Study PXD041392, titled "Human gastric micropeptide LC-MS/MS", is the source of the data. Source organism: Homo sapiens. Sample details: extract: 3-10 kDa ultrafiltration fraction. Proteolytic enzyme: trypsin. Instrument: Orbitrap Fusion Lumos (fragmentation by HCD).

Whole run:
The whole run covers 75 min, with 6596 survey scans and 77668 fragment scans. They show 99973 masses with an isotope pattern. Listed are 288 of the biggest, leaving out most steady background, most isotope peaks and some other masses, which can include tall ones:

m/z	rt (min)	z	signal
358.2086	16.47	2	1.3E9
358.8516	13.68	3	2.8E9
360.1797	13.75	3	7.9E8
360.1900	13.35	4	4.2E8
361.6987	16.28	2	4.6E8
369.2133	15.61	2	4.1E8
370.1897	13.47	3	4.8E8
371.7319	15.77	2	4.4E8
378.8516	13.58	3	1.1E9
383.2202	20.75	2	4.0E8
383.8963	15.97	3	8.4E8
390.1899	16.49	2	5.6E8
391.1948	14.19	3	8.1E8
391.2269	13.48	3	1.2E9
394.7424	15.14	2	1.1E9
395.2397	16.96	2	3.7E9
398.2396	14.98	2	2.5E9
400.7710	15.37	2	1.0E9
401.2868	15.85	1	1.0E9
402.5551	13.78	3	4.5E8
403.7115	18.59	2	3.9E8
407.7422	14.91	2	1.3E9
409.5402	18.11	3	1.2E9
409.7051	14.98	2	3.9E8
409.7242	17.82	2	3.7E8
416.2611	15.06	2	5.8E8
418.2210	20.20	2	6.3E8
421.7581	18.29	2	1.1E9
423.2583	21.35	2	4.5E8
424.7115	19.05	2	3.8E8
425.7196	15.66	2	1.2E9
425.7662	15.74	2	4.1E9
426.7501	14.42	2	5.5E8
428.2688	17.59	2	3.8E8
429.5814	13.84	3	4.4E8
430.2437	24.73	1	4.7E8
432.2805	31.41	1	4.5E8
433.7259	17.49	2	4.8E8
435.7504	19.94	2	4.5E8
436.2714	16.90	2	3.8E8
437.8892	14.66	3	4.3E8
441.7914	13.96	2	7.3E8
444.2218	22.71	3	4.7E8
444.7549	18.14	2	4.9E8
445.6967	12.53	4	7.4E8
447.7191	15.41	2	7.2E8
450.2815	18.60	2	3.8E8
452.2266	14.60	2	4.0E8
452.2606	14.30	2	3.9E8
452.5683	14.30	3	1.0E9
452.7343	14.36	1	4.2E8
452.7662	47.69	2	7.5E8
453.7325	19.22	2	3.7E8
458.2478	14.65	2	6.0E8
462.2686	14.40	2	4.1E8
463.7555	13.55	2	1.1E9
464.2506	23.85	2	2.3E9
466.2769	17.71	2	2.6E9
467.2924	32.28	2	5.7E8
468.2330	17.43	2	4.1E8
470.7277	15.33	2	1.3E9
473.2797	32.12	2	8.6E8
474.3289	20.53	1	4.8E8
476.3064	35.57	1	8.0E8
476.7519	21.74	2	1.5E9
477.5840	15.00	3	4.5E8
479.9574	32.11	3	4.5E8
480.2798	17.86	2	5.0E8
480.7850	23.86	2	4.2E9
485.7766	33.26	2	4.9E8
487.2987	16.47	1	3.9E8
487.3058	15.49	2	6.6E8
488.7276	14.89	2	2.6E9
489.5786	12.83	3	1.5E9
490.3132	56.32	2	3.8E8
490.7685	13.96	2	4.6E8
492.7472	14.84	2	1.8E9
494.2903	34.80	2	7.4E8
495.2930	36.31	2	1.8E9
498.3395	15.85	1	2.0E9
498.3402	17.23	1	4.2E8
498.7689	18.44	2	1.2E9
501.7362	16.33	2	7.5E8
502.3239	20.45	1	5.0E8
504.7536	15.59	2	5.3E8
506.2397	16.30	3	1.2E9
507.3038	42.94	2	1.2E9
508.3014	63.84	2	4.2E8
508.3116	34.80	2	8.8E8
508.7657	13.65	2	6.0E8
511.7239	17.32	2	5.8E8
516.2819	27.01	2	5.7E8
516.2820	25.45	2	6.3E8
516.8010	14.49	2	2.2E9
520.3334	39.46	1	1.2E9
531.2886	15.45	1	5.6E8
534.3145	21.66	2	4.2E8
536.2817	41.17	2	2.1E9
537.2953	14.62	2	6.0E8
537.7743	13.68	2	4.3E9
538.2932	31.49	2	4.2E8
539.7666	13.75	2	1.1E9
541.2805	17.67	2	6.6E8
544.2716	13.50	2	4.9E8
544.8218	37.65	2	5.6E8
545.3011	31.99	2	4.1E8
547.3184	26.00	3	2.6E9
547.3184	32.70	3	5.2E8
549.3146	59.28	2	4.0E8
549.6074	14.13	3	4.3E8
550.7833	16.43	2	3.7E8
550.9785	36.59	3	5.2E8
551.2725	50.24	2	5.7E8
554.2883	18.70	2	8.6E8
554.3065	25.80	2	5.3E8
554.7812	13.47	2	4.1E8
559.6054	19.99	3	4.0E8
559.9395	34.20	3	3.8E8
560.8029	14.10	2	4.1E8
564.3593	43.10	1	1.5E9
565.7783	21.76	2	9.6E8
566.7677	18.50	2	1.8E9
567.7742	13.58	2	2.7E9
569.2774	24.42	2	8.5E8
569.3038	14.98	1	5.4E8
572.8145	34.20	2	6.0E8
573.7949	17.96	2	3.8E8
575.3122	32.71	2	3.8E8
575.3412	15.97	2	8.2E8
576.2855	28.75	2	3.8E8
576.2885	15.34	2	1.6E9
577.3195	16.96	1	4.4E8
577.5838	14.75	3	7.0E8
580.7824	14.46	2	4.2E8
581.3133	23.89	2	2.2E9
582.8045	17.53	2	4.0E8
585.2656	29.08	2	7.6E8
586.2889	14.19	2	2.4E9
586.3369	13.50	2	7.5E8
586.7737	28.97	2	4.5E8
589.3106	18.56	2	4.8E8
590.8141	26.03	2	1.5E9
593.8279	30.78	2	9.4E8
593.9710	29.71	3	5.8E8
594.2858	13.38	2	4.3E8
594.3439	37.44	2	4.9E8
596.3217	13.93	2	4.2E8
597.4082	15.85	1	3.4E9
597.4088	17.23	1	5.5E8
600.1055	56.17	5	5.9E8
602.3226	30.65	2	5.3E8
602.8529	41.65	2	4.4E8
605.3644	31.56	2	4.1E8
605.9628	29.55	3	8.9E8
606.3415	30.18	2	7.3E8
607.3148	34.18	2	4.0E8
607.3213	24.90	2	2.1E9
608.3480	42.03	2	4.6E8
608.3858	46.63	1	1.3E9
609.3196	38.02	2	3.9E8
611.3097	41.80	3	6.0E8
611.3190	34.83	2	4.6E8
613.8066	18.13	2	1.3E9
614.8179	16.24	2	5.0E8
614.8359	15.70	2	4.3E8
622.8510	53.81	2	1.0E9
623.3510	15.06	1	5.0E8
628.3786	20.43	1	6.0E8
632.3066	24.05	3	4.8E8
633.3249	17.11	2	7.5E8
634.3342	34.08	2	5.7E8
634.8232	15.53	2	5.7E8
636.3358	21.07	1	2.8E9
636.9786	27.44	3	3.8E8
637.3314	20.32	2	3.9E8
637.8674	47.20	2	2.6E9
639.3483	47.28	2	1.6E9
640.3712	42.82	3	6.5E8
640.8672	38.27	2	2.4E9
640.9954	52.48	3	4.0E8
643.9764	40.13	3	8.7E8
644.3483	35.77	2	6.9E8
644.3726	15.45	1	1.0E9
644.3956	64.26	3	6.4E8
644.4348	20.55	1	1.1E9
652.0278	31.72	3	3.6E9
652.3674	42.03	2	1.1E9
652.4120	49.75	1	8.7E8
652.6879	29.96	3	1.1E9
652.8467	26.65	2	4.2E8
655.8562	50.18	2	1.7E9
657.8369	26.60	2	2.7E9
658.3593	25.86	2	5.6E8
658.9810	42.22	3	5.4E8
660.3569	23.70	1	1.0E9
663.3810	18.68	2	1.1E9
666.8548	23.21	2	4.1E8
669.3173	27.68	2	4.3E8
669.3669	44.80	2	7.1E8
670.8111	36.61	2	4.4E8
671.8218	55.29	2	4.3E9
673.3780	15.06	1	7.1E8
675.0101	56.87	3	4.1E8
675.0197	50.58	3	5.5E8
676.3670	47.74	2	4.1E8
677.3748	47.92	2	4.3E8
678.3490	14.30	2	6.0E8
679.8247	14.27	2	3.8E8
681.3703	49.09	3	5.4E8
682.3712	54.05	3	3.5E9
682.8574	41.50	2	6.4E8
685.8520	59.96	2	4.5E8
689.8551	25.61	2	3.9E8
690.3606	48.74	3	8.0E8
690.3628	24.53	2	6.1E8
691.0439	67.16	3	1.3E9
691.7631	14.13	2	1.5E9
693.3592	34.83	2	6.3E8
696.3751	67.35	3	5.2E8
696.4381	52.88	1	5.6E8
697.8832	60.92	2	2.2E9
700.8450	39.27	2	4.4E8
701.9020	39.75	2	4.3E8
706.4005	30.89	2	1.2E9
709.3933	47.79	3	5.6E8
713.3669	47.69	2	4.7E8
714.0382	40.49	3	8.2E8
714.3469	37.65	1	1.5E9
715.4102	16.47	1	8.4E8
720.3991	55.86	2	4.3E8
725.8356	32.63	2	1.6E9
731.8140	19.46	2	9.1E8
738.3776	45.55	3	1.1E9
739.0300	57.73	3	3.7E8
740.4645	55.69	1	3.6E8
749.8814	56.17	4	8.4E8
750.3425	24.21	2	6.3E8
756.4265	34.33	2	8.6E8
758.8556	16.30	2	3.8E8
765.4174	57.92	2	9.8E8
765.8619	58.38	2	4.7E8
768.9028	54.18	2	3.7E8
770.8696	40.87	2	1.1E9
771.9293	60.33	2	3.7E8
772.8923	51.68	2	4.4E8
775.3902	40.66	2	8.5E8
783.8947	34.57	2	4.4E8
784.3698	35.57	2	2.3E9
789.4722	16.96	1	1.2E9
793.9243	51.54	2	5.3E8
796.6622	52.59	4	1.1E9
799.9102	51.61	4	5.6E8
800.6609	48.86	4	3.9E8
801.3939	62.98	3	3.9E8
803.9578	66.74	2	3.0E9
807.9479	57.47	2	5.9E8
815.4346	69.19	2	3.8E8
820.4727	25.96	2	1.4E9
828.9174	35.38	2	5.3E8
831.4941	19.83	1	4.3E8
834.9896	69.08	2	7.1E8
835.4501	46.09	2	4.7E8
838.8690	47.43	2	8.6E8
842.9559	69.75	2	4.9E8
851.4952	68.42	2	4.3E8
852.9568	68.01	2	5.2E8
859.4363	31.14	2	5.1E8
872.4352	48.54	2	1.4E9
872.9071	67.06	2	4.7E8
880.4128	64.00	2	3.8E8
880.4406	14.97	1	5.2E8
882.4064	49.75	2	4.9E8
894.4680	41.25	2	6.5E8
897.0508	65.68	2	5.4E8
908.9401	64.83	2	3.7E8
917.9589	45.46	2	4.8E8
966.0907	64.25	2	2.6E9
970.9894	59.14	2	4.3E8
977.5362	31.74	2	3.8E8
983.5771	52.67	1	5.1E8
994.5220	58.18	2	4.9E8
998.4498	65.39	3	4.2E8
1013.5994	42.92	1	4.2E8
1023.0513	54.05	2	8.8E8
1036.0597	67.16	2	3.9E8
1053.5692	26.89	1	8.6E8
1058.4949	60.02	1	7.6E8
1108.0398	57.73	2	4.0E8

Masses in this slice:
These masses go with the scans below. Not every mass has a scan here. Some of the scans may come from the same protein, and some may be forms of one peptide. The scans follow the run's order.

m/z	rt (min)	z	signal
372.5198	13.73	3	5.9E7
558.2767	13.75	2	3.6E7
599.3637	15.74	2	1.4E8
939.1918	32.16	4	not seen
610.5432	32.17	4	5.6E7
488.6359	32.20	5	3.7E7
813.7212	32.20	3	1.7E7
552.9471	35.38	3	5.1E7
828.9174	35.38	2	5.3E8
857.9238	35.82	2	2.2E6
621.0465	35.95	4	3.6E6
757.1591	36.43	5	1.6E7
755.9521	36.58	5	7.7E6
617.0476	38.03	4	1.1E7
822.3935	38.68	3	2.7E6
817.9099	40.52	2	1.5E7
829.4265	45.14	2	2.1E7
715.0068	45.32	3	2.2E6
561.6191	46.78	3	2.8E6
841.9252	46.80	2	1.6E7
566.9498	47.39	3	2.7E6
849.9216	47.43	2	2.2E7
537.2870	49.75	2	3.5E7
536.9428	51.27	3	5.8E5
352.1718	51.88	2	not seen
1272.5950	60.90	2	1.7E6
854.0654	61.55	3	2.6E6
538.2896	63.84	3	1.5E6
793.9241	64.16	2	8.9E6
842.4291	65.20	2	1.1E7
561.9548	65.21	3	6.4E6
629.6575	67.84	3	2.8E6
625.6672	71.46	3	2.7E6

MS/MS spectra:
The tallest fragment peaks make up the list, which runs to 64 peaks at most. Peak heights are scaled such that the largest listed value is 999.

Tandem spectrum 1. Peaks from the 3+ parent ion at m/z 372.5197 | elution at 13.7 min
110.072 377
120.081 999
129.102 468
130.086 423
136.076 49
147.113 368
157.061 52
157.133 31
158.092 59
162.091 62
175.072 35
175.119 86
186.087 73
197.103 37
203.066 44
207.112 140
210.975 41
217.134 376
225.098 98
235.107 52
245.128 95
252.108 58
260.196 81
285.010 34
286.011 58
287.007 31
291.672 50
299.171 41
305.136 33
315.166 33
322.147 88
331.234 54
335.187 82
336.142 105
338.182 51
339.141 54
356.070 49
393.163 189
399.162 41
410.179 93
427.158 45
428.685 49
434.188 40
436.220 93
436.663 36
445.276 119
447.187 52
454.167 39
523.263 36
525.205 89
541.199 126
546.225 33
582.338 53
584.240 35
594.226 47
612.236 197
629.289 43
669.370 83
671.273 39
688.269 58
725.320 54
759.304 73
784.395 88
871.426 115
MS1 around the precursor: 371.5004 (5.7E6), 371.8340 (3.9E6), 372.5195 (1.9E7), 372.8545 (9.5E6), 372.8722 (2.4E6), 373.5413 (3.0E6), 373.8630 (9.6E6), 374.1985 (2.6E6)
Assigned peaks:
147.113,y1 +K
260.196,y2 +L
331.234,y3 +A
445.276,y4 +N
582.338,y5 +H
291.672,y5^2
669.370,y6 +S
335.187,y6^2
784.395,y7 +N(+0.98)
871.426,y8 +S
436.220,y8^2
245.128,b2 +PF
447.187,b4 +SN(+0.98)
671.273,b6 +SH
336.142,b6^2
393.163,b7^2 +N
428.685,b8^2 +A
129.102,y1-H2O
130.086,y1-NH3
217.134,a2
158.092,internal-NA-CO
175.072,internal-SN(+0.98)-CO
186.087,internal-NA
197.103,internal-SH-CO
203.066,internal-SN(+0.98)
207.112,internal-FS-CO
225.098,internal-SH
235.107,internal-FS
252.108,internal-HN
299.171,internal-NAL
339.141,internal-SHN
410.179,internal-SHNA
427.158,internal-SN(+0.98)SH
454.167,internal-N(+0.98)SHN
110.072,imm(H)
120.081,imm(F)
Best match: PFSN(+0.98)SHNALK
Confidence: 99%
Protein: Creatine kinase B-type (CKB, P12277)

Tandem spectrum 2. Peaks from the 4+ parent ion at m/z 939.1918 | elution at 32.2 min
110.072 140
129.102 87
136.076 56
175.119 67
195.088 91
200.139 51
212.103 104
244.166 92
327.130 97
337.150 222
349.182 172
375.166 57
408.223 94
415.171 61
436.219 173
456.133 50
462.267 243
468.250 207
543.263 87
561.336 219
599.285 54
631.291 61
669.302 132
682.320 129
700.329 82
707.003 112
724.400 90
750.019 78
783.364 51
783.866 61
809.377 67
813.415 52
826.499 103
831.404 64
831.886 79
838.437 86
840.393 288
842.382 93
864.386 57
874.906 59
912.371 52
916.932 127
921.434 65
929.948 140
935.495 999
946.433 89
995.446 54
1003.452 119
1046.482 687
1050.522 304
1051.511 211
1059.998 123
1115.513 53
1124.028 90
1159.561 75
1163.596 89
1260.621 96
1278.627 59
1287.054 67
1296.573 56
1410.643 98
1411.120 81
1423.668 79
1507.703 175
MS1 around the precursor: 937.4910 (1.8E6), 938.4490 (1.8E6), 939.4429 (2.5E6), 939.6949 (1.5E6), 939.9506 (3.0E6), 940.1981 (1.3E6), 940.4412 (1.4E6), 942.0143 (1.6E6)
Assigned peaks:
175.119,y1 +R
349.182,y3 +SS
462.267,y4 +L
561.336,y5 +V
724.400,y6 +Y
838.437,y7 +N
935.495,y8 +P
468.250,y8^2
1050.522,y9 +D
1163.596,y10 +L
1278.627,y11 +D
1507.703,y14 +GGD
195.088,b2 +HG
415.171,b4 +GY
543.263,b5 +K
842.382,b8 +PSD
783.364,b14^2
840.393,b15^2 +N
946.433,b17^2 +PD
631.291,b17^3
1003.452,b18^2 +N
1059.998,b19^2 +L
707.003,b19^3
1124.028,b20^2 +Q
864.386,b24^3
1260.621,y11-H2O
809.377,y15-H2O^2
831.886,b15-NH3^2
1115.513,b20-NH3^2
1287.054,b24-H2O^2
212.103,internal-NP
327.130,internal-NPD
375.166,internal-PNY
110.072,imm(H)
136.076,imm(Y)
783.866,b14^2 iso1
Best match: HGGYKPSDEHKTDLNPDNLQGGDDLDPNYVLSSR
Confidence: 99%
Protein: Creatine kinase B-type (CKB, P12277)

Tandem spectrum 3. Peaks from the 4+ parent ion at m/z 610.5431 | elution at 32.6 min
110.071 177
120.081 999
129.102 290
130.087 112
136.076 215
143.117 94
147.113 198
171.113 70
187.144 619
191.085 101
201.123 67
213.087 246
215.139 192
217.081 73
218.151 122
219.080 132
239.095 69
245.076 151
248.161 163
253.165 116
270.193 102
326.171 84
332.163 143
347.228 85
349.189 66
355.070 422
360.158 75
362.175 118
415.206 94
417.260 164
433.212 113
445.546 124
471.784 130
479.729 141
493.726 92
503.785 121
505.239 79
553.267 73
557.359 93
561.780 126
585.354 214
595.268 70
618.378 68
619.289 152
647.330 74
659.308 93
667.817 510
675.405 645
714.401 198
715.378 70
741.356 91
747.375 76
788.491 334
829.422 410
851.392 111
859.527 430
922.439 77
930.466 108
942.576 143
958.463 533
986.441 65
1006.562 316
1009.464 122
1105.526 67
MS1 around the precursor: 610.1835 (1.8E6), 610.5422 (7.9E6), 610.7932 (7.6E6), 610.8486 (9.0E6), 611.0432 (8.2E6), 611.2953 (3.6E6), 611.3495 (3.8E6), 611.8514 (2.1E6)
Assigned peaks:
147.113,y1 +K
218.151,y2 +A
349.189,y3 +M
851.392,y7
922.439,y8 +A
1009.464,y9 +S
505.239,y9^2
561.780,y10^2 +L
619.289,y11^2 +D
667.817,y12^2 +P
445.546,y12^3
741.356,y13^2 +F
270.193,b2 +LR
417.260,b3 +F
585.354,b5 +PA
714.401,b6 +E
829.422,b7 +D
415.206,b7^2
958.463,b8 +E
479.729,b8^2
1105.526,b9 +F
553.267,b9^2
659.308,b11^2 +PD
129.102,y1-H2O
130.087,y1-NH3
201.123,y2-NH3
332.163,y3-NH3
253.165,b2-NH3
557.359,a5
930.466,a8
213.087,internal-PD
217.081,internal-ED-CO
245.076,internal-ED
326.171,internal-PDL
360.158,internal-FPD
110.071,imm(H)
120.081,imm(F)
Best match: LRFPAEDEFPDLSAHNNHMAK
Confidence: 99%
Protein: Creatine kinase B-type (CKB, P12277)

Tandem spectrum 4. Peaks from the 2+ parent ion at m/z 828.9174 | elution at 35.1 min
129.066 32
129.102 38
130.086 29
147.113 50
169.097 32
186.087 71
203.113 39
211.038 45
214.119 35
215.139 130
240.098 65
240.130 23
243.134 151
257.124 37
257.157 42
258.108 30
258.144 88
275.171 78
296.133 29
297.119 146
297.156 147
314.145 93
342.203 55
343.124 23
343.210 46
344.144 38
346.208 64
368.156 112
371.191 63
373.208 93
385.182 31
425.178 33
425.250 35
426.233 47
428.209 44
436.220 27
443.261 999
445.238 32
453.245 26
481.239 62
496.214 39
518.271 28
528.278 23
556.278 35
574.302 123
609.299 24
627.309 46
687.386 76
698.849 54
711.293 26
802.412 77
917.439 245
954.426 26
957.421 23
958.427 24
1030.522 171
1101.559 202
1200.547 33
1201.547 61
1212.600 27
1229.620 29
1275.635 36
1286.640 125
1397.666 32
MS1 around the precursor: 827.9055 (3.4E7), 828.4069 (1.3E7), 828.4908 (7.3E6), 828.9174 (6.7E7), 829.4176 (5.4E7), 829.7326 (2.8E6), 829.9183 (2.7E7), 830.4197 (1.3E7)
Assigned peaks:
147.113,y1 +K
275.171,y2 +Q
346.208,y3 +A
443.261,y4 +P
574.302,y5 +M
687.386,y6 +L
802.412,y7 +D
917.439,y8 +D
1030.522,y9 +I
1101.559,y10 +A
1229.620,y11 +Q
1286.640,y12 +G
243.134,b2 +LE
371.191,b3 +Q
428.209,b4 +G
627.309,b6 +QA
129.102,y1-H2O
130.086,y1-NH3
258.144,y2-NH3
425.250,y4-H2O
426.233,y4-NH3
1212.600,y11-NH3
1397.666,y13-NH3
698.849,y13-H2O^2
609.299,b6-H2O
215.139,a2
169.097,internal-PA
186.087,internal-QG
240.098,internal-EQ-H2O
257.124,internal-GQA
258.108,internal-EQ
297.156,internal-PAQ
314.145,internal-QGQ
344.144,internal-IDD
385.182,internal-QGQA
Best match: LEQGQAIDDLMPAQK
Confidence: 99%
Protein: Creatine kinase B-type (CKB, P12277)

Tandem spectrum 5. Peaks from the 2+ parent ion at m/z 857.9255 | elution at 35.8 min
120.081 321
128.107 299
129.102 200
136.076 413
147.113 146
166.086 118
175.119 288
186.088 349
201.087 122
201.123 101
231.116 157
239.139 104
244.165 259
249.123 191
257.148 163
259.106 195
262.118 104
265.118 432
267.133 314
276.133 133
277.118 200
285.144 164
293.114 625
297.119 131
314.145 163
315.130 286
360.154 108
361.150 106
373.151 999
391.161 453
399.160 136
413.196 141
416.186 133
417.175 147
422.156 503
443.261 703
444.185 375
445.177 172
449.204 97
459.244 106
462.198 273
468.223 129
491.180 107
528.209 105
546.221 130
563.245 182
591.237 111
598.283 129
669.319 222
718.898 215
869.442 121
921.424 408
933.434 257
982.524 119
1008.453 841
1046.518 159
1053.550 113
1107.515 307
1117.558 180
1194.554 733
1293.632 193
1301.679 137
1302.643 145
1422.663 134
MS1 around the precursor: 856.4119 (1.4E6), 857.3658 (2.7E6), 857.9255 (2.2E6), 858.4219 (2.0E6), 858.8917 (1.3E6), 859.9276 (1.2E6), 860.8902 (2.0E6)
Assigned peaks:
147.113,y1 +K
443.261,y4 +PAQ
933.434,y8
1046.518,y9 +I
1117.558,y10 +A
1302.643,y12 +GQ
285.144,b2 +(+42.01)-LE
598.283,b5 +QGQ
669.319,b6 +A
129.102,y1-H2O
869.442,y8-CH4SO
982.524,y9-CH4SO
1053.550,y10-CH4SO
267.133,b2-H2O
1422.663,b13-H2O
128.107,a1
257.148,a2
297.119,internal-EQG-H2O
314.145,internal-QGQ
315.130,internal-EQG
491.180,internal-DDLM(+15.99)
Best match: (+42.01)-LEQGQAIDDLM(+15.99)PAQK
Confidence: 85%
Protein: Creatine kinase B-type (CKB, P12277)

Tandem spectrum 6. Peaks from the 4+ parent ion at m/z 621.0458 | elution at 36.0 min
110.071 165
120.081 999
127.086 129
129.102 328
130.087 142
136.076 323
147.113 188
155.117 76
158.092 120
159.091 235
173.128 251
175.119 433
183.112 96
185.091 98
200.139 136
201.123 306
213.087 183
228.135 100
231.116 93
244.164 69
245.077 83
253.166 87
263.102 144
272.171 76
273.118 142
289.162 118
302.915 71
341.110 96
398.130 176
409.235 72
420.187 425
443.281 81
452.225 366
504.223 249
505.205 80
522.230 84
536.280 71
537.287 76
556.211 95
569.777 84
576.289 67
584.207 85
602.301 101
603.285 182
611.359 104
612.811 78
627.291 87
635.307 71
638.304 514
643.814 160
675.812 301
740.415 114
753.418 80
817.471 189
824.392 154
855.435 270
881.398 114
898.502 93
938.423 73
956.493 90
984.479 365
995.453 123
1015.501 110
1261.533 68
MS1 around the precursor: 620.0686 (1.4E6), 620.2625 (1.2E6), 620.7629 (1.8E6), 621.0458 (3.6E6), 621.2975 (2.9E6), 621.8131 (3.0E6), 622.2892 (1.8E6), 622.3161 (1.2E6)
Assigned peaks:
147.113,y1 +K
938.423,y8
569.777,y10^2 +LS
627.291,y11^2 +D
675.812,y12^2 +P
443.281,b3 +(+26.02)-LRF
611.359,b5 +PA
740.415,b6 +E
855.435,b7 +D
984.479,b8 +E
129.102,y1-H2O
130.087,y1-NH3
200.139,y2-H2O
201.123,y2-NH3
504.223,y9-H2O^2
643.814,y12-CH4SO^2
110.071,imm(H)
120.081,imm(F)
Best match: (+26.02)-LRFPAEDEFPDLSAHNNHM(+15.99)AK
Confidence: 40%
Protein: Creatine kinase B-type (CKB, P12277), if the peptide is right

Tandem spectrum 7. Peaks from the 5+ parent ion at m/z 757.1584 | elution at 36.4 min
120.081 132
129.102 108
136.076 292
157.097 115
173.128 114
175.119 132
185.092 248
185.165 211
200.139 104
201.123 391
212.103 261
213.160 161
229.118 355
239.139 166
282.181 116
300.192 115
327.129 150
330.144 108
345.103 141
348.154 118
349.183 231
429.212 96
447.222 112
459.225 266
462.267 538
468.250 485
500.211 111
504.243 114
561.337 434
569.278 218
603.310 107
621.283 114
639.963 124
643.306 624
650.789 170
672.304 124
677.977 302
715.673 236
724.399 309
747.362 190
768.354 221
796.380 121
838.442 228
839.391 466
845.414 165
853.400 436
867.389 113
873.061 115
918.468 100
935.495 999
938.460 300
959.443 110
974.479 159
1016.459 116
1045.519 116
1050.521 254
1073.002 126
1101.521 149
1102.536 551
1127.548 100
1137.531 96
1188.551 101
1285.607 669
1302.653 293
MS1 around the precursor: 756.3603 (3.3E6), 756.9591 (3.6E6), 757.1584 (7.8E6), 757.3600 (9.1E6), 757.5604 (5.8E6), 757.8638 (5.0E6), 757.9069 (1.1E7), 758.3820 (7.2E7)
Assigned peaks:
175.119,y1 +R
349.183,y3 +SS
462.267,y4 +L
561.337,y5 +V
724.399,y6 +Y
838.442,y7 +N
935.495,y8 +P
468.250,y8^2
1050.521,y9 +D
500.211,b9^2
918.468,y8-NH3
282.181,internal-VLS-H2O
300.192,internal-VLS
327.129,internal-NPD
345.103,internal-GGDD
136.076,imm(Y)
Best match: (+27.99)-HGGYKPSDEHKTDLNPDNLQGGDDLDPNYVLSSR
Confidence: 30%
Protein: Creatine kinase B-type (CKB, P12277), if the peptide is right

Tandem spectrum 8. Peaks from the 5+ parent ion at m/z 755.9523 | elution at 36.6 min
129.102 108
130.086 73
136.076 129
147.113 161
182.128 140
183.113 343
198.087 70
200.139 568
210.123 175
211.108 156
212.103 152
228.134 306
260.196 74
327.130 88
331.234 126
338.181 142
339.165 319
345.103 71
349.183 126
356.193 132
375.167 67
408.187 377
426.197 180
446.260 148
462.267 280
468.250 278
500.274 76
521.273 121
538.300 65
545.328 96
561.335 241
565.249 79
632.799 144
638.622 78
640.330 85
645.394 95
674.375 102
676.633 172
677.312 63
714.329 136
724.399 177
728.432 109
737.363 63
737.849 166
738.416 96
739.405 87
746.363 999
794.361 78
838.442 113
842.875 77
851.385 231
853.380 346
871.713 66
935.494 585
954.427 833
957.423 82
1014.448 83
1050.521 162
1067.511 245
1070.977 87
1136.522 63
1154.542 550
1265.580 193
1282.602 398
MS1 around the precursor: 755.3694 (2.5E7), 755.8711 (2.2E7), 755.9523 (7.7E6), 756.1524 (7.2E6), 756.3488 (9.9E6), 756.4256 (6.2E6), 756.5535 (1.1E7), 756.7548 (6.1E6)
Assigned peaks: nothing assigned
Best match: no peptide assigned

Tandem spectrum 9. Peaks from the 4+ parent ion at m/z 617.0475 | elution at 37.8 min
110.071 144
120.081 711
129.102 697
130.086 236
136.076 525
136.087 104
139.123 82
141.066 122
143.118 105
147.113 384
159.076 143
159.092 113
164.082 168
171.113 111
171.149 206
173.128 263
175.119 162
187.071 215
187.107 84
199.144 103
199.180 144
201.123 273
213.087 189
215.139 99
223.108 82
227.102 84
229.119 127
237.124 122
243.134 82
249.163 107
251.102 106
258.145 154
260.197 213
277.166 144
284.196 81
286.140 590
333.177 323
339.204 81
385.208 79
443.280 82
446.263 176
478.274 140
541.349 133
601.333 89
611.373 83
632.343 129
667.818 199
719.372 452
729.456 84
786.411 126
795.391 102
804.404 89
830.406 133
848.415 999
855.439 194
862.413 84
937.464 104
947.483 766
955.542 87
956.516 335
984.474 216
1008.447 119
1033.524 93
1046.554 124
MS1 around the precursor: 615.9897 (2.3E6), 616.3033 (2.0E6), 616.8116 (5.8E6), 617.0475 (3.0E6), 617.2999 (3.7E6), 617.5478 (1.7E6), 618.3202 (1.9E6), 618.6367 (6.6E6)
Assigned peaks:
147.113,y1 +K
667.818,y12^2
443.280,b3 +(+26.02)-LRF
611.373,b5 +PA
855.439,b7 +ED
984.474,b8 +E
129.102,y1-H2O
130.086,y1-NH3
201.123,y2-NH3
110.071,imm(H)
120.081,imm(F)
Best match: (+26.02)-LRFPAEDEFPDLSAHNNHMAK
Confidence: 30%
Protein: Creatine kinase B-type (CKB, P12277), if the peptide is right

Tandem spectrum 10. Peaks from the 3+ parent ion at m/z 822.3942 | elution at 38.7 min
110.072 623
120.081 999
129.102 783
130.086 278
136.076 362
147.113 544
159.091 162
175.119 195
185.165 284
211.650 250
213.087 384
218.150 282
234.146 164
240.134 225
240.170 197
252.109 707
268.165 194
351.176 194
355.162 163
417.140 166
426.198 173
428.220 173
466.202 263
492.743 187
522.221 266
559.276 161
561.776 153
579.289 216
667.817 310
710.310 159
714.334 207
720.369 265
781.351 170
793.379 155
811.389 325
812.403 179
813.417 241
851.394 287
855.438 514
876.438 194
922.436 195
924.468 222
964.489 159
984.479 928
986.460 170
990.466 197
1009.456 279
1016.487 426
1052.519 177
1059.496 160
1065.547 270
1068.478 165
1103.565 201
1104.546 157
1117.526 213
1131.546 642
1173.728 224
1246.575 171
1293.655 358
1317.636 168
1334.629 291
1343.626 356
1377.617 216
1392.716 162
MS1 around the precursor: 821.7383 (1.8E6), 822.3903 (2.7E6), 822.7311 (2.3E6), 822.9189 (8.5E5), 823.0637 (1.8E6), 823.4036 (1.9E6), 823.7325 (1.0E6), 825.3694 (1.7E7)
Assigned peaks:
147.113,y1 +K
218.150,y2 +A
714.334,y6
851.394,y7 +H
426.198,y7^2
922.436,y8 +A
1009.456,y9 +S
561.776,y10^2 +L
1334.629,y12 +PD
667.817,y12^2
855.438,b7
428.220,b7^2
984.479,b8 +E
492.743,b8^2
1131.546,b9 +F
1343.626,b11 +PD
990.466,b17^2
129.102,y1-H2O
130.086,y1-NH3
1104.546,y10-H2O
213.087,internal-PD
252.109,internal-HN
110.072,imm(H)
120.081,imm(F)
Best match: (+26.02)-LRFPAEDEFPDLSAHNNHMAK
Confidence: 25%
Protein: Creatine kinase B-type (CKB, P12277), if the peptide is right

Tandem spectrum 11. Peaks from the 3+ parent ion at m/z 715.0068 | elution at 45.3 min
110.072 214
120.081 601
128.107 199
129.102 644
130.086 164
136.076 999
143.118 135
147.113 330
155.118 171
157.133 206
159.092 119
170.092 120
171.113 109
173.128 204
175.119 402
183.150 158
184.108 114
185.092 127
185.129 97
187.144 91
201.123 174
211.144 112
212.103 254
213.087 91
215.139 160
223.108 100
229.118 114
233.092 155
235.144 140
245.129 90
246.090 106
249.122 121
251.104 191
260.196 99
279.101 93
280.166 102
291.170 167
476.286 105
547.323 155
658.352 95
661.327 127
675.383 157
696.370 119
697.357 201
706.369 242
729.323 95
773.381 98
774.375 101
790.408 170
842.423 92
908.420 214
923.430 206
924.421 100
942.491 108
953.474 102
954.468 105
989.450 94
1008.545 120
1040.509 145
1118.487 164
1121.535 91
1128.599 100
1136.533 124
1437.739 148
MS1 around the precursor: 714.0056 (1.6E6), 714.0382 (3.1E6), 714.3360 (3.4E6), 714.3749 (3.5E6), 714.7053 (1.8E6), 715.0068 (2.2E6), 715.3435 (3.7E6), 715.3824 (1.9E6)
Assigned peaks:
175.119,y1 +R
661.327,y6
923.430,y8 +FD
1136.533,y11 +GGV
908.420,b10
1121.535,b13 +VGG
120.081,imm(F)
Best match: RGTGGVDTAAVGGVFDVSNADR plus a sodium ion in place of a proton (+21.982 Da), site not determined
Confidence: 40%
Protein: Creatine kinase B-type (CKB, P12277), if the peptide is right

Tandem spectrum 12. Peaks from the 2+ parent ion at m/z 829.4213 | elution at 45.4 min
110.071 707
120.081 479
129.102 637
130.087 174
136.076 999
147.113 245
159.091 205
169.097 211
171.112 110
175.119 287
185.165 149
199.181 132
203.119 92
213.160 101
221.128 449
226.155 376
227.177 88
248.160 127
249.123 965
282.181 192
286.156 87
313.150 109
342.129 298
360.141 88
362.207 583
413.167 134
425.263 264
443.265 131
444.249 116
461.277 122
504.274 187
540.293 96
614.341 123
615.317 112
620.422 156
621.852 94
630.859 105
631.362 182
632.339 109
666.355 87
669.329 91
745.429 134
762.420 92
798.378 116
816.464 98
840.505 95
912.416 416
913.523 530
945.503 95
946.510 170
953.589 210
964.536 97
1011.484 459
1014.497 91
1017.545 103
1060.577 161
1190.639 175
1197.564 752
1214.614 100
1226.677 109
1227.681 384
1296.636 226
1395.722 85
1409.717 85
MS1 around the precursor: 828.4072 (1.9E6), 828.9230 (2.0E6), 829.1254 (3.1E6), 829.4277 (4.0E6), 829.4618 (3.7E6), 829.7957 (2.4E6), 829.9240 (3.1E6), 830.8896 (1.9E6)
Assigned peaks:
175.119,y1 +R
425.263,y3 +HL
540.293,y4 +D
669.329,y5 +E
798.378,y6 +E
912.416,y7 +N
1011.484,y8 +V
1197.564,y9 +W
1296.636,y10 +V
1409.717,y11 +L
249.123,b2 +TF
362.207,b3 +L
461.277,b4 +V
443.265,b4-H2O
221.128,a2
185.165,internal-LV-CO
213.160,internal-LV
286.156,internal-VW
110.071,imm(H)
120.081,imm(F)
159.091,imm(W)
Best match: TFLVWVNEEDHLR
Confidence: 99%
Protein: Creatine kinase B-type (CKB, P12277)
Another precursor seems to contribute: IGYPKPALLHSTFFPALQGAQTK [z=3] - y1 147.113, b2 171.112, y2 248.160, y5 504.274, y6 632.339, b9 953.589, y10 1060.577, y13 1395.722

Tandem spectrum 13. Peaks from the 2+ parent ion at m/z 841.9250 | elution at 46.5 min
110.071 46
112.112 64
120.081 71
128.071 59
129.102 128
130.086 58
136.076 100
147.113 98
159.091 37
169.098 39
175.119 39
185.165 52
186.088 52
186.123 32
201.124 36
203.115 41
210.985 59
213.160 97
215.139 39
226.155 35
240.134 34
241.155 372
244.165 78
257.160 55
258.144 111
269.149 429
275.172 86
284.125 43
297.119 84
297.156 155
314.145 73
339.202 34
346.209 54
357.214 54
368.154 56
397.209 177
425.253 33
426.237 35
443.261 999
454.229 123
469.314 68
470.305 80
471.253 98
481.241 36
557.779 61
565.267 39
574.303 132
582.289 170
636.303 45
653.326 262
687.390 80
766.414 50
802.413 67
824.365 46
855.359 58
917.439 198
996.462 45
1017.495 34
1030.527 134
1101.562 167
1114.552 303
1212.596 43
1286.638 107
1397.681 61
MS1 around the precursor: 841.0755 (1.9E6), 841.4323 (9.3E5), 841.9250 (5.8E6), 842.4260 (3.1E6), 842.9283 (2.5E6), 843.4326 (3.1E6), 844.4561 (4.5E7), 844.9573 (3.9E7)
Compared with scan 4, this peptide measures about 26.02 Da heavier. The peaks in common include scan 4's y4, y5, y6, y7, y8, y9, y10 and y12. Moved by the same mass: scan 4's b2 to 269.149, b3 to 397.209, b4 to 454.229, b6 to 653.326.
Assigned peaks:
147.113,y1 +K
275.172,y2 +Q
346.209,y3 +A
443.261,y4 +P
574.303,y5 +M
687.390,y6 +L
802.413,y7 +D
917.439,y8 +D
1030.527,y9 +I
1101.562,y10 +A
1286.638,y12 +GQ
269.149,b2 +(+26.02)-LE
397.209,b3 +Q
454.229,b4 +G
582.289,b5 +Q
653.326,b6 +A
766.414,b7 +I
996.462,b9 +DD
129.102,y1-H2O
130.086,y1-NH3
257.160,y2-H2O
258.144,y2-NH3
425.253,y4-H2O
426.237,y4-NH3
1212.596,y11-NH3
1397.681,y13-NH3
565.267,b5-NH3
636.303,b6-NH3
112.112,a1
241.155,a2
169.098,internal-PA
186.088,internal-QG
297.156,internal-PAQ
314.145,internal-QGQ
Best match: (+26.02)-LEQGQAIDDLMPAQK
Confidence: 85%
Protein: Creatine kinase B-type (CKB, P12277)

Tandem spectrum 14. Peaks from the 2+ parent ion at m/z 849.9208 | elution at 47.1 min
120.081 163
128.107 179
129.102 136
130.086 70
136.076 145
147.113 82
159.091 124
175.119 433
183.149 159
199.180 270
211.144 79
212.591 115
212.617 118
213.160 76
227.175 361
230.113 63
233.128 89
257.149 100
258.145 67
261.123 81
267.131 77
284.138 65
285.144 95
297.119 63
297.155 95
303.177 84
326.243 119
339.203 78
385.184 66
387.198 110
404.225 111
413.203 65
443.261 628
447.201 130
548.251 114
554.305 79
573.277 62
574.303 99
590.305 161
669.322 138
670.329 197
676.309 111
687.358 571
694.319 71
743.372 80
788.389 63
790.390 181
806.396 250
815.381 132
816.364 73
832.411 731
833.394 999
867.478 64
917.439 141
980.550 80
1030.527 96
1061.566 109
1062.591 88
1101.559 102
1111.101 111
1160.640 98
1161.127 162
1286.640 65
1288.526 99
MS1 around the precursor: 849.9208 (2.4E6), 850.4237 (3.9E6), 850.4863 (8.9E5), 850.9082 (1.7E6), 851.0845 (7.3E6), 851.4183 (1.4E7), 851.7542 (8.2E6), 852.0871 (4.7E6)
Relative to scan 5, the neutral mass is about 16.01 Da lighter. Shared peaks include scan 5's b2, b6, y1 and y4. Shifted by that mass: scan 5's y8 to 917.439, y9 to 1030.527, y10 to 1101.559, y12 to 1286.640.
Assigned peaks:
147.113,y1 +K
443.261,y4 +PAQ
574.303,y5 +M
917.439,y8 +DDL
1030.527,y9 +I
1101.559,y10 +A
1286.640,y12 +GQ
285.144,b2 +(+42.01)-LE
413.203,b3 +Q
669.322,b6 +GQA
129.102,y1-H2O
130.086,y1-NH3
258.145,y2-NH3
267.131,b2-H2O
128.107,a1
257.149,a2
297.155,internal-PAQ
385.184,internal-QGQA
Best match: (+42.01)-LEQGQAIDDLMPAQK
Confidence: 85%
Protein: Creatine kinase B-type (CKB, P12277)

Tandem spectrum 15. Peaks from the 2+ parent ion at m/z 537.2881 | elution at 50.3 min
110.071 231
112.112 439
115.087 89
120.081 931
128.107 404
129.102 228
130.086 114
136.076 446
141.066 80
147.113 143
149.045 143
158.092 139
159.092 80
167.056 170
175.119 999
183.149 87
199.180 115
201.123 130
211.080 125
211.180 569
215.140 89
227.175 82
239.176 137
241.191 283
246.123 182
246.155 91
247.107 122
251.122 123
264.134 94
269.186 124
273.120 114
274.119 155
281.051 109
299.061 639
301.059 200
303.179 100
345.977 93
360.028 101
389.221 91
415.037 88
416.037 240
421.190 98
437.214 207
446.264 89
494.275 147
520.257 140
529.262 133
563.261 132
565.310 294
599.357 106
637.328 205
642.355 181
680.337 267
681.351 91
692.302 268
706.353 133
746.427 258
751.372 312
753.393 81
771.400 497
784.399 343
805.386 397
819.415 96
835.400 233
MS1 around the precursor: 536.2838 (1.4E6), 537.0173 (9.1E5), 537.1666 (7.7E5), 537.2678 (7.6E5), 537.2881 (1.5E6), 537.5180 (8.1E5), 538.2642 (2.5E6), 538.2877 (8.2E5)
Assigned peaks:
175.119,y1 +R
303.179,y2 +Q
563.261,y4 +ME
692.302,y5 +E
805.386,y6 +I
269.186,b2 +(+42.01)-LL
642.355,b5 +IEM
771.400,b6 +E
158.092,y1-NH3
128.107,a1
241.191,a2
Best match: (+42.01)-LLIEMEQR
Confidence: 75%
Protein: Creatine kinase B-type (CKB, P12277), if the peptide is right

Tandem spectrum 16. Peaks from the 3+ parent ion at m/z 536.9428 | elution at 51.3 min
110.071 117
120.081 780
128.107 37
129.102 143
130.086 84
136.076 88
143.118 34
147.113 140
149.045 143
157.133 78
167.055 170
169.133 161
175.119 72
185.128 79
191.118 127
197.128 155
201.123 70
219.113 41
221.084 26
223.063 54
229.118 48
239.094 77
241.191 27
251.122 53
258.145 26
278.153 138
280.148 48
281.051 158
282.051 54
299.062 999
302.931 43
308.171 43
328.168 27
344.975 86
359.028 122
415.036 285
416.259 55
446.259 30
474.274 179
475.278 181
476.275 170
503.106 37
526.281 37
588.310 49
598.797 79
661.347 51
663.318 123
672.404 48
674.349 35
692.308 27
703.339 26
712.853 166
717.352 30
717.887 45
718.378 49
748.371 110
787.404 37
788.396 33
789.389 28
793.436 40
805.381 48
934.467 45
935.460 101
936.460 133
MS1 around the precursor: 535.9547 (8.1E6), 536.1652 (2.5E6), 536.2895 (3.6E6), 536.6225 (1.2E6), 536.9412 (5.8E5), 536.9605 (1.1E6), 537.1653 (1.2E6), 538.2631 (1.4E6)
Assigned peaks:
175.119,y1 +R
416.259,y4 +LAG
588.310,y6 +GD
598.797,y12^2
663.318,y13^2 +E
712.853,y14^2 +V
748.371,y15^2 +A
185.128,b2 +LA
157.133,a2
Best match: LAVEALSSLDGDLAGR with a sodium ion in place of a proton (+21.982 Da) (unlocalised)
Confidence: 40%
Protein: Creatine kinase B-type (CKB, P12277), if the peptide is right

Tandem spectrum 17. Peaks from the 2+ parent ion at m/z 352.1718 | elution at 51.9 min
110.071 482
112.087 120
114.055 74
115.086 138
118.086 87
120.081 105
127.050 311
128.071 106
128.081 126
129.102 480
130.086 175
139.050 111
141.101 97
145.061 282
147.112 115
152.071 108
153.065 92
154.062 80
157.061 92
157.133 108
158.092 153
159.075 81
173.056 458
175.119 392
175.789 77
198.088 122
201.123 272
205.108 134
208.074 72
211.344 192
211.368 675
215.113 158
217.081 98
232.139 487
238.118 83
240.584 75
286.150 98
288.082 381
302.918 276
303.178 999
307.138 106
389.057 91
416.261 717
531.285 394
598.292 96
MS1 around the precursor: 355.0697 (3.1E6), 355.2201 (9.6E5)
Assigned peaks:
175.119,y1 +R
232.139,y2 +G
303.178,y3 +A
416.261,y4 +L
531.285,y5 +D
173.056,b2 +DG
288.082,b3 +D
158.092,y1-NH3
215.113,y2-NH3
286.150,y3-NH3
145.061,a2
112.087,imm(R-NH3)
Best match: DGDLAGR
Confidence: 98%
Protein: Creatine kinase B-type (CKB, P12277)

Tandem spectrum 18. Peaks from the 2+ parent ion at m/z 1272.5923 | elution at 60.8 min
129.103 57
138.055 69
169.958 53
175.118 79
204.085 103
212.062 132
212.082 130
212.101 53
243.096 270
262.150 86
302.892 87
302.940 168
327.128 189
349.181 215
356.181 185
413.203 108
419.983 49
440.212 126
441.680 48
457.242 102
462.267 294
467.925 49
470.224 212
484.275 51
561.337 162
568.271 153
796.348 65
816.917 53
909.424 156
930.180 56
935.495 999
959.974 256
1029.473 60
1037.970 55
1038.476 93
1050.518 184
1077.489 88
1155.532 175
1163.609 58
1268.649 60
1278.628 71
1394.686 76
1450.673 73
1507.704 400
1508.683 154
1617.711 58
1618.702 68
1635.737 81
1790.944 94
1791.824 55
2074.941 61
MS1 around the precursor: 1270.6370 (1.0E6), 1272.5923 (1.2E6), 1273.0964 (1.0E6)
Compared with scan 2, the neutral mass is about 1209.57 Da lighter. Shared peaks include that scan's y3, y4, y5, y8, y9, y10, y11 and y14.
Assigned peaks:
175.118,y1 +R
262.150,y2 +S
349.181,y3 +S
462.267,y4 +L
561.337,y5 +V
935.495,y8 +PNY
1050.518,y9 +D
1163.609,y10 +L
1278.628,y11 +D
1450.673,y13 +GD
1507.704,y14 +G
1635.737,y15 +Q
2074.941,y19
1037.970,y19^2
243.096,b2 +(+26.02)-TD
356.181,b3 +L
470.224,b4 +N
796.348,b7 +PDN
909.424,b8 +L
1618.702,y15-NH3
1029.473,y19-NH3^2
1077.489,b10-NH3
212.101,internal-NP
327.128,internal-NPD
440.212,internal-DLNP
568.271,internal-PDNLQ
1038.476,y19^2 iso1
Best match: (+26.02)-TDLNPDNLQGGDDLDPNYVLSSR
Confidence: 85%
Protein: Creatine kinase B-type (CKB, P12277)

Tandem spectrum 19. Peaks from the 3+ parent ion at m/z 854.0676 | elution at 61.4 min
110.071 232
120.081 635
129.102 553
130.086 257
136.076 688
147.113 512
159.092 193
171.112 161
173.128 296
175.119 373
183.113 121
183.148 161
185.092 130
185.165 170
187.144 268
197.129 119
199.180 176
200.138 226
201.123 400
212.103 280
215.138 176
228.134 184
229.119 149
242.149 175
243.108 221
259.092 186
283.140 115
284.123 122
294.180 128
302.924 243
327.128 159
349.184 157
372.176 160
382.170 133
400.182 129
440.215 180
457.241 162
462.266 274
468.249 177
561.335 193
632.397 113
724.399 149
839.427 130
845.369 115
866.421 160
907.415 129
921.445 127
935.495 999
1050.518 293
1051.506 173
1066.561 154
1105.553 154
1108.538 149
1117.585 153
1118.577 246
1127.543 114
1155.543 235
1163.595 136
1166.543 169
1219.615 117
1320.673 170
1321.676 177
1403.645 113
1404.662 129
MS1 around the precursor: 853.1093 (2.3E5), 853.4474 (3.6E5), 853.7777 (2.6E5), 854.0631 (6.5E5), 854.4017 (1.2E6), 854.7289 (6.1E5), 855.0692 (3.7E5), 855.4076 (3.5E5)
Assigned peaks:
175.119,y1 +R
349.184,y3 +SS
462.266,y4 +L
561.335,y5 +V
724.399,y6 +Y
935.495,y8 +PN
468.249,y8^2
1050.518,y9 +D
1163.595,y10 +L
259.092,b2 +(+42.01)-TD
372.176,b3 +L
866.421,y16-NH3^2
907.415,b8-H2O
243.108,internal-QGG
327.128,internal-NPD
440.215,internal-DLNP
136.076,imm(Y)
Best match: (+42.01)-TDLNPDNLQGGDDLDPNYVLSSR
Confidence: 40%
Protein: Creatine kinase B-type (CKB, P12277), if the peptide is right

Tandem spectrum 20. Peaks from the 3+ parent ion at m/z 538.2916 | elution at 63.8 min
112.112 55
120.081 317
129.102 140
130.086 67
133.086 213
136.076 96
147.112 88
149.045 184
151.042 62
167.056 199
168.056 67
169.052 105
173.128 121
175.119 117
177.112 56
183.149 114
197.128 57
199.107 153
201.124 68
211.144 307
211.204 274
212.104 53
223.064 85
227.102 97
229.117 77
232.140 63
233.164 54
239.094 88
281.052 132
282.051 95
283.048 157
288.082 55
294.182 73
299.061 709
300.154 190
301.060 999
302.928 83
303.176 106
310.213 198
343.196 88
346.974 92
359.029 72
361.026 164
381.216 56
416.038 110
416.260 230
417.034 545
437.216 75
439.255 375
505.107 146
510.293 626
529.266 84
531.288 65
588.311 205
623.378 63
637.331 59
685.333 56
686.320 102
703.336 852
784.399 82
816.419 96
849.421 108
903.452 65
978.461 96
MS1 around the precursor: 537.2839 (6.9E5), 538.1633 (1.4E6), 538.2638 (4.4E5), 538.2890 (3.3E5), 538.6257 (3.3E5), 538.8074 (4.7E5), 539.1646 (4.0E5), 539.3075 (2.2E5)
Relative to scan 17, the neutral mass is about 909.52 Da heavier. Recurring here: scan 17's y1, y2, y3, y4 and y5.
Assigned peaks:
175.119,y1 +R
232.140,y2 +G
303.176,y3 +A
416.260,y4 +L
531.288,y5 +D
588.311,y6 +G
703.336,y7 +D
816.419,y8 +L
903.452,y9 +S
211.144,b2 +(+26.02)-LA
310.213,b3 +V
439.255,b4 +E
510.293,b5 +A
623.378,b6 +L
685.333,y7-H2O
112.112,a1
183.149,a2
288.082,internal-DGD
300.154,internal-AVE
Best match: (+26.02)-LAVEALSSLDGDLAGR
Confidence: 90%
Protein: Creatine kinase B-type (CKB, P12277)

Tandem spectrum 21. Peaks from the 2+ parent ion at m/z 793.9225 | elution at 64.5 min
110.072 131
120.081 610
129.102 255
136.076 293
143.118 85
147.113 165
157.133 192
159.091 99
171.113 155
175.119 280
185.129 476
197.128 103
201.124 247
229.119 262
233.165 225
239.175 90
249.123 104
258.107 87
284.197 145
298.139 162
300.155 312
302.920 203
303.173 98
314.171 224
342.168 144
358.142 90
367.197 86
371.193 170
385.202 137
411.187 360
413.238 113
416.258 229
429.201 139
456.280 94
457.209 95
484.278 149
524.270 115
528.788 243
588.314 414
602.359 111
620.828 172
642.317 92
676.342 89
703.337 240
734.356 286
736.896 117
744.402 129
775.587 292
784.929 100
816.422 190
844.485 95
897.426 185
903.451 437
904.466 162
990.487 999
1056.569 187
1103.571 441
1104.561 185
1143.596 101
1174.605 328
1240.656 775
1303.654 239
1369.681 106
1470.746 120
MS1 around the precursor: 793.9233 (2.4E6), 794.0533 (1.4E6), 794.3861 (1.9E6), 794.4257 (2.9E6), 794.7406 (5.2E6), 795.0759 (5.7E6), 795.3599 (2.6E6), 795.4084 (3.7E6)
Relative to scan 20, this peptide measures about 26.02 Da lighter. Shared peaks include scan 20's y1, y3, y4, y6, y7, y8 and y9. Shifted by that mass: that scan's b3 to 284.197, b4 to 413.238, b5 to 484.278.
Assigned peaks:
175.119,y1 +R
303.173,y3 +AG
416.258,y4 +L
588.314,y6 +GD
703.337,y7 +D
816.422,y8 +L
903.451,y9 +S
990.487,y10 +S
1103.571,y11 +L
1174.605,y12 +A
1303.654,y13 +E
185.129,b2 +LA
284.197,b3 +V
413.238,b4 +E
484.278,b5 +A
1056.569,b11
157.133,a2
456.280,a5
784.929,p-H2O^2
300.155,internal-AVE
314.171,internal-EAL
371.193,internal-AVEA
Best match: LAVEALSSLDGDLAGR
Confidence: 99%
Protein: Creatine kinase B-type (CKB, P12277)

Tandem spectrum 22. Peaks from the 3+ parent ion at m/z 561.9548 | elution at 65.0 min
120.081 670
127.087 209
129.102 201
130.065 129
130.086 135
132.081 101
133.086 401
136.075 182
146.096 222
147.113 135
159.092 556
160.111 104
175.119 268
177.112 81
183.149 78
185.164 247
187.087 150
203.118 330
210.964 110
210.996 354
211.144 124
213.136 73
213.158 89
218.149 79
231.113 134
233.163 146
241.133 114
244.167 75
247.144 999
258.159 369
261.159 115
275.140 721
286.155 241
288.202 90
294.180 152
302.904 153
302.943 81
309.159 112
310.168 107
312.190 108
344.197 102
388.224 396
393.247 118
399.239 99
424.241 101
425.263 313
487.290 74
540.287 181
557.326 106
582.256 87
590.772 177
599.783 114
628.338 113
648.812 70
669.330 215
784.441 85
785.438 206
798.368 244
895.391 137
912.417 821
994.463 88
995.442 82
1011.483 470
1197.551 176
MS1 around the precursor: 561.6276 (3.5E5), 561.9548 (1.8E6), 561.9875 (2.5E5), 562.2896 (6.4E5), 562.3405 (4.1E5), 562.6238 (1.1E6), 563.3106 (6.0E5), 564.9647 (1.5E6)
Against scan 12, the neutral mass is about 26.01 Da heavier. Shared peaks include scan 12's y1, y3, y4, y5, y6, y7, y8 and y9. Shifted by that mass: scan 12's b2 to 275.140, b3 to 388.224, b4 to 487.290.
Assigned peaks:
175.119,y1 +R
288.202,y2 +L
425.263,y3 +H
213.136,y3^2
540.287,y4 +D
669.330,y5 +E
798.368,y6 +E
912.417,y7 +N
1011.483,y8 +V
1197.551,y9 +W
648.812,y10^2 +V
275.140,b2 +(+26.02)-TF
388.224,b3 +L
487.290,b4 +V
895.391,y7-NH3
994.463,y8-NH3
590.772,y9-NH3^2
247.144,a2
185.164,internal-LV-CO
213.158,internal-LV
233.163,internal-FL-CO
258.159,internal-VW-CO
261.159,internal-FL
286.155,internal-VW
399.239,internal-LVW
120.081,imm(F)
159.092,imm(W)
Best match: (+26.02)-TFLVWVNEEDHLR
Confidence: 85%
Protein: Creatine kinase B-type (CKB, P12277)

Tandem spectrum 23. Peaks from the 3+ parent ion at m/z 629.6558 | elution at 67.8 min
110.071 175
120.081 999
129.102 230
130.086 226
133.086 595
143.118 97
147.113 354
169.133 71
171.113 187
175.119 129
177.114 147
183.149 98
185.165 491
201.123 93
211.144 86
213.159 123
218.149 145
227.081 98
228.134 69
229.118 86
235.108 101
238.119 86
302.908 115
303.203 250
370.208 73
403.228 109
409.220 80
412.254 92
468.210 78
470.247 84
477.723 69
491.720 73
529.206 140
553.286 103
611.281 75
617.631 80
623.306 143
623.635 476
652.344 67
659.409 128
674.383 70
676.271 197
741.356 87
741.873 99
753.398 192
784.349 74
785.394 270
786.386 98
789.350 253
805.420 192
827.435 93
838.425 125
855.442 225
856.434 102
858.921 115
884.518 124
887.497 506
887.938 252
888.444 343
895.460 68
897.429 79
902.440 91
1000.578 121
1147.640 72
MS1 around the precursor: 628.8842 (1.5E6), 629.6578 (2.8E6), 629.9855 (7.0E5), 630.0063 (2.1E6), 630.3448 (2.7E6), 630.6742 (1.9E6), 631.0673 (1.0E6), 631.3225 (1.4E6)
Assigned peaks:
147.113,y1 +K
303.203,y3 +GV
741.873,y13^2
785.394,y14^2 +S
858.921,y15^2 +F
171.113,b2 +LG
784.349,b7
897.429,b8 +L
129.102,y1-H2O
130.086,y1-NH3
753.398,y14-CH4SO^2
143.118,a2
120.081,imm(F)
Best match: LGFSEVELVQM(+15.99)VVDGVK + a sodium ion in place of a proton (+21.982 Da) (site open)
Confidence: 40%
Protein: Creatine kinase B-type (CKB, P12277), if the peptide is right

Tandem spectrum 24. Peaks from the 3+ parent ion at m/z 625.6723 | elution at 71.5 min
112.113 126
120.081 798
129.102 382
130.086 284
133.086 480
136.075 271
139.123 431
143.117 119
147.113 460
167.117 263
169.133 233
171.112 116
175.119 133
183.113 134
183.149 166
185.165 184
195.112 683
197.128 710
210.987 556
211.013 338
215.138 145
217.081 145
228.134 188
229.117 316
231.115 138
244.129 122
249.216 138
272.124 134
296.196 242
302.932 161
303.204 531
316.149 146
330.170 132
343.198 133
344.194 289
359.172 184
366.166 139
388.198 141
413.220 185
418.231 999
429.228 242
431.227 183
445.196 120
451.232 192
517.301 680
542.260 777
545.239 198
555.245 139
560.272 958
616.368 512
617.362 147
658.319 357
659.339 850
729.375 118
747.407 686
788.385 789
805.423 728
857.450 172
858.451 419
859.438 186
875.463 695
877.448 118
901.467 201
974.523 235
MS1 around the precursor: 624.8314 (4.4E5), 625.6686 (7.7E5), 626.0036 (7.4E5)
Assigned peaks:
147.113,y1 +K
303.204,y3 +GV
418.231,y4 +D
517.301,y5 +V
616.368,y6 +V
747.407,y7 +M
875.463,y8 +Q
974.523,y9 +V
197.128,b2 +(+26.02)-LG
344.194,b3 +F
431.227,b4 +S
560.272,b5 +E
659.339,b6 +V
788.385,b7 +E
901.467,b8 +L
129.102,y1-H2O
130.086,y1-NH3
857.450,y8-H2O
858.451,y8-NH3
429.228,y8-H2O^2
859.438,y16-H2O^2
413.220,b4-H2O
542.260,b5-H2O
112.113,a1
169.133,a2
217.081,internal-SE
228.134,internal-VQ
229.117,internal-EV
231.115,internal-MV
272.124,internal-VDG
316.149,internal-SEV
359.172,internal-VQM
445.196,internal-SEVE
120.081,imm(F)
Best match: (+26.02)-LGFSEVELVQMVVDGVK
Confidence: 85%
Protein: Creatine kinase B-type (CKB, P12277)

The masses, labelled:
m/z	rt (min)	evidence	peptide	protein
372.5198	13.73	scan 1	PFSN(+0.98)SHNALK	CKB
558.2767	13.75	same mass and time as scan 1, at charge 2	PFSN(+0.98)SHNALK	CKB
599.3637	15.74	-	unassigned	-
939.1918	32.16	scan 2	HGGYKPSDEHKTDLNPDNLQGGDDLDPNYVLSSR	CKB
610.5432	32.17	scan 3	LRFPAEDEFPDLSAHNNHMAK	CKB
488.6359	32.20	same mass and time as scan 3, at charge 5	LRFPAEDEFPDLSAHNNHMAK	CKB
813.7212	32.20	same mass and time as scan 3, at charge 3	LRFPAEDEFPDLSAHNNHMAK	CKB
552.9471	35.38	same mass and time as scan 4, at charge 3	LEQGQAIDDLMPAQK	CKB
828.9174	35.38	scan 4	LEQGQAIDDLMPAQK	CKB
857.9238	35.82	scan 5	(+42.01)-LEQGQAIDDLM(+15.99)PAQK	CKB
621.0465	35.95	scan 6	(+26.02)-LRFPAEDEFPDLSAHNNHM(+15.99)AK (only a guess)	CKB, if the peptide is right
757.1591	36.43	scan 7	(+27.99)-HGGYKPSDEHKTDLNPDNLQGGDDLDPNYVLSSR (only a guess)	CKB, if the peptide is right
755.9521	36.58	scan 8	unassigned	-
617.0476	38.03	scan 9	(+26.02)-LRFPAEDEFPDLSAHNNHMAK (only a guess)	CKB, if the peptide is right
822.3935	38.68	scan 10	(+26.02)-LRFPAEDEFPDLSAHNNHMAK (only a guess)	CKB, if the peptide is right
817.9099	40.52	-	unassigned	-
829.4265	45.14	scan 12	TFLVWVNEEDHLR	CKB
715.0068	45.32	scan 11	RGTGGVDTAAVGGVFDVSNADR and a sodium ion in place of a proton (+21.982 Da), position not fixed by the fragments (only a guess)	CKB, if the peptide is right
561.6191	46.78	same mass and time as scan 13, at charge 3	(+26.02)-LEQGQAIDDLMPAQK	CKB
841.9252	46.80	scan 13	(+26.02)-LEQGQAIDDLMPAQK	CKB
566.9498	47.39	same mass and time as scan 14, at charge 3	(+42.01)-LEQGQAIDDLMPAQK	CKB
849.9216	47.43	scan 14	(+42.01)-LEQGQAIDDLMPAQK	CKB
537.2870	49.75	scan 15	(+42.01)-LLIEMEQR (uncertain)	CKB, if the peptide is right
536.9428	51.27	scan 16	LAVEALSSLDGDLAGR with a sodium ion in place of a proton (+21.982 Da) (unlocalised) (only a guess)	CKB, if the peptide is right
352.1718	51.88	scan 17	DGDLAGR	CKB
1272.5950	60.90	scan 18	(+26.02)-TDLNPDNLQGGDDLDPNYVLSSR	CKB
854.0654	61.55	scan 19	(+42.01)-TDLNPDNLQGGDDLDPNYVLSSR (only a guess)	CKB, if the peptide is right
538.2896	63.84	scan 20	(+26.02)-LAVEALSSLDGDLAGR	CKB
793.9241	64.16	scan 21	LAVEALSSLDGDLAGR	CKB
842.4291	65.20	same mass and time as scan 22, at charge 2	(+26.02)-TFLVWVNEEDHLR	CKB
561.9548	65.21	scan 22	(+26.02)-TFLVWVNEEDHLR	CKB
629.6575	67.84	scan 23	LGFSEVELVQM(+15.99)VVDGVK with a sodium ion in place of a proton (+21.982 Da) (unlocalised) (only a guess)	CKB, if the peptide is right
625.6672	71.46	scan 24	(+26.02)-LGFSEVELVQMVVDGVK	CKB

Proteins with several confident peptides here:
- Scans 1, 2, 3, 4, 5, 12, 13, 14, 17, 18, 20, 21, 22 and 24: 9 peptides of Creatine kinase B-type (CKB, P12277). These scans cover residues 2-32, 97-130, 157-172, 224-236, 342-358 and 367-381 of its 381 residues. Scans 6, 7, 9, 10, 11, 15, 16, 19 and 23 may belong here too.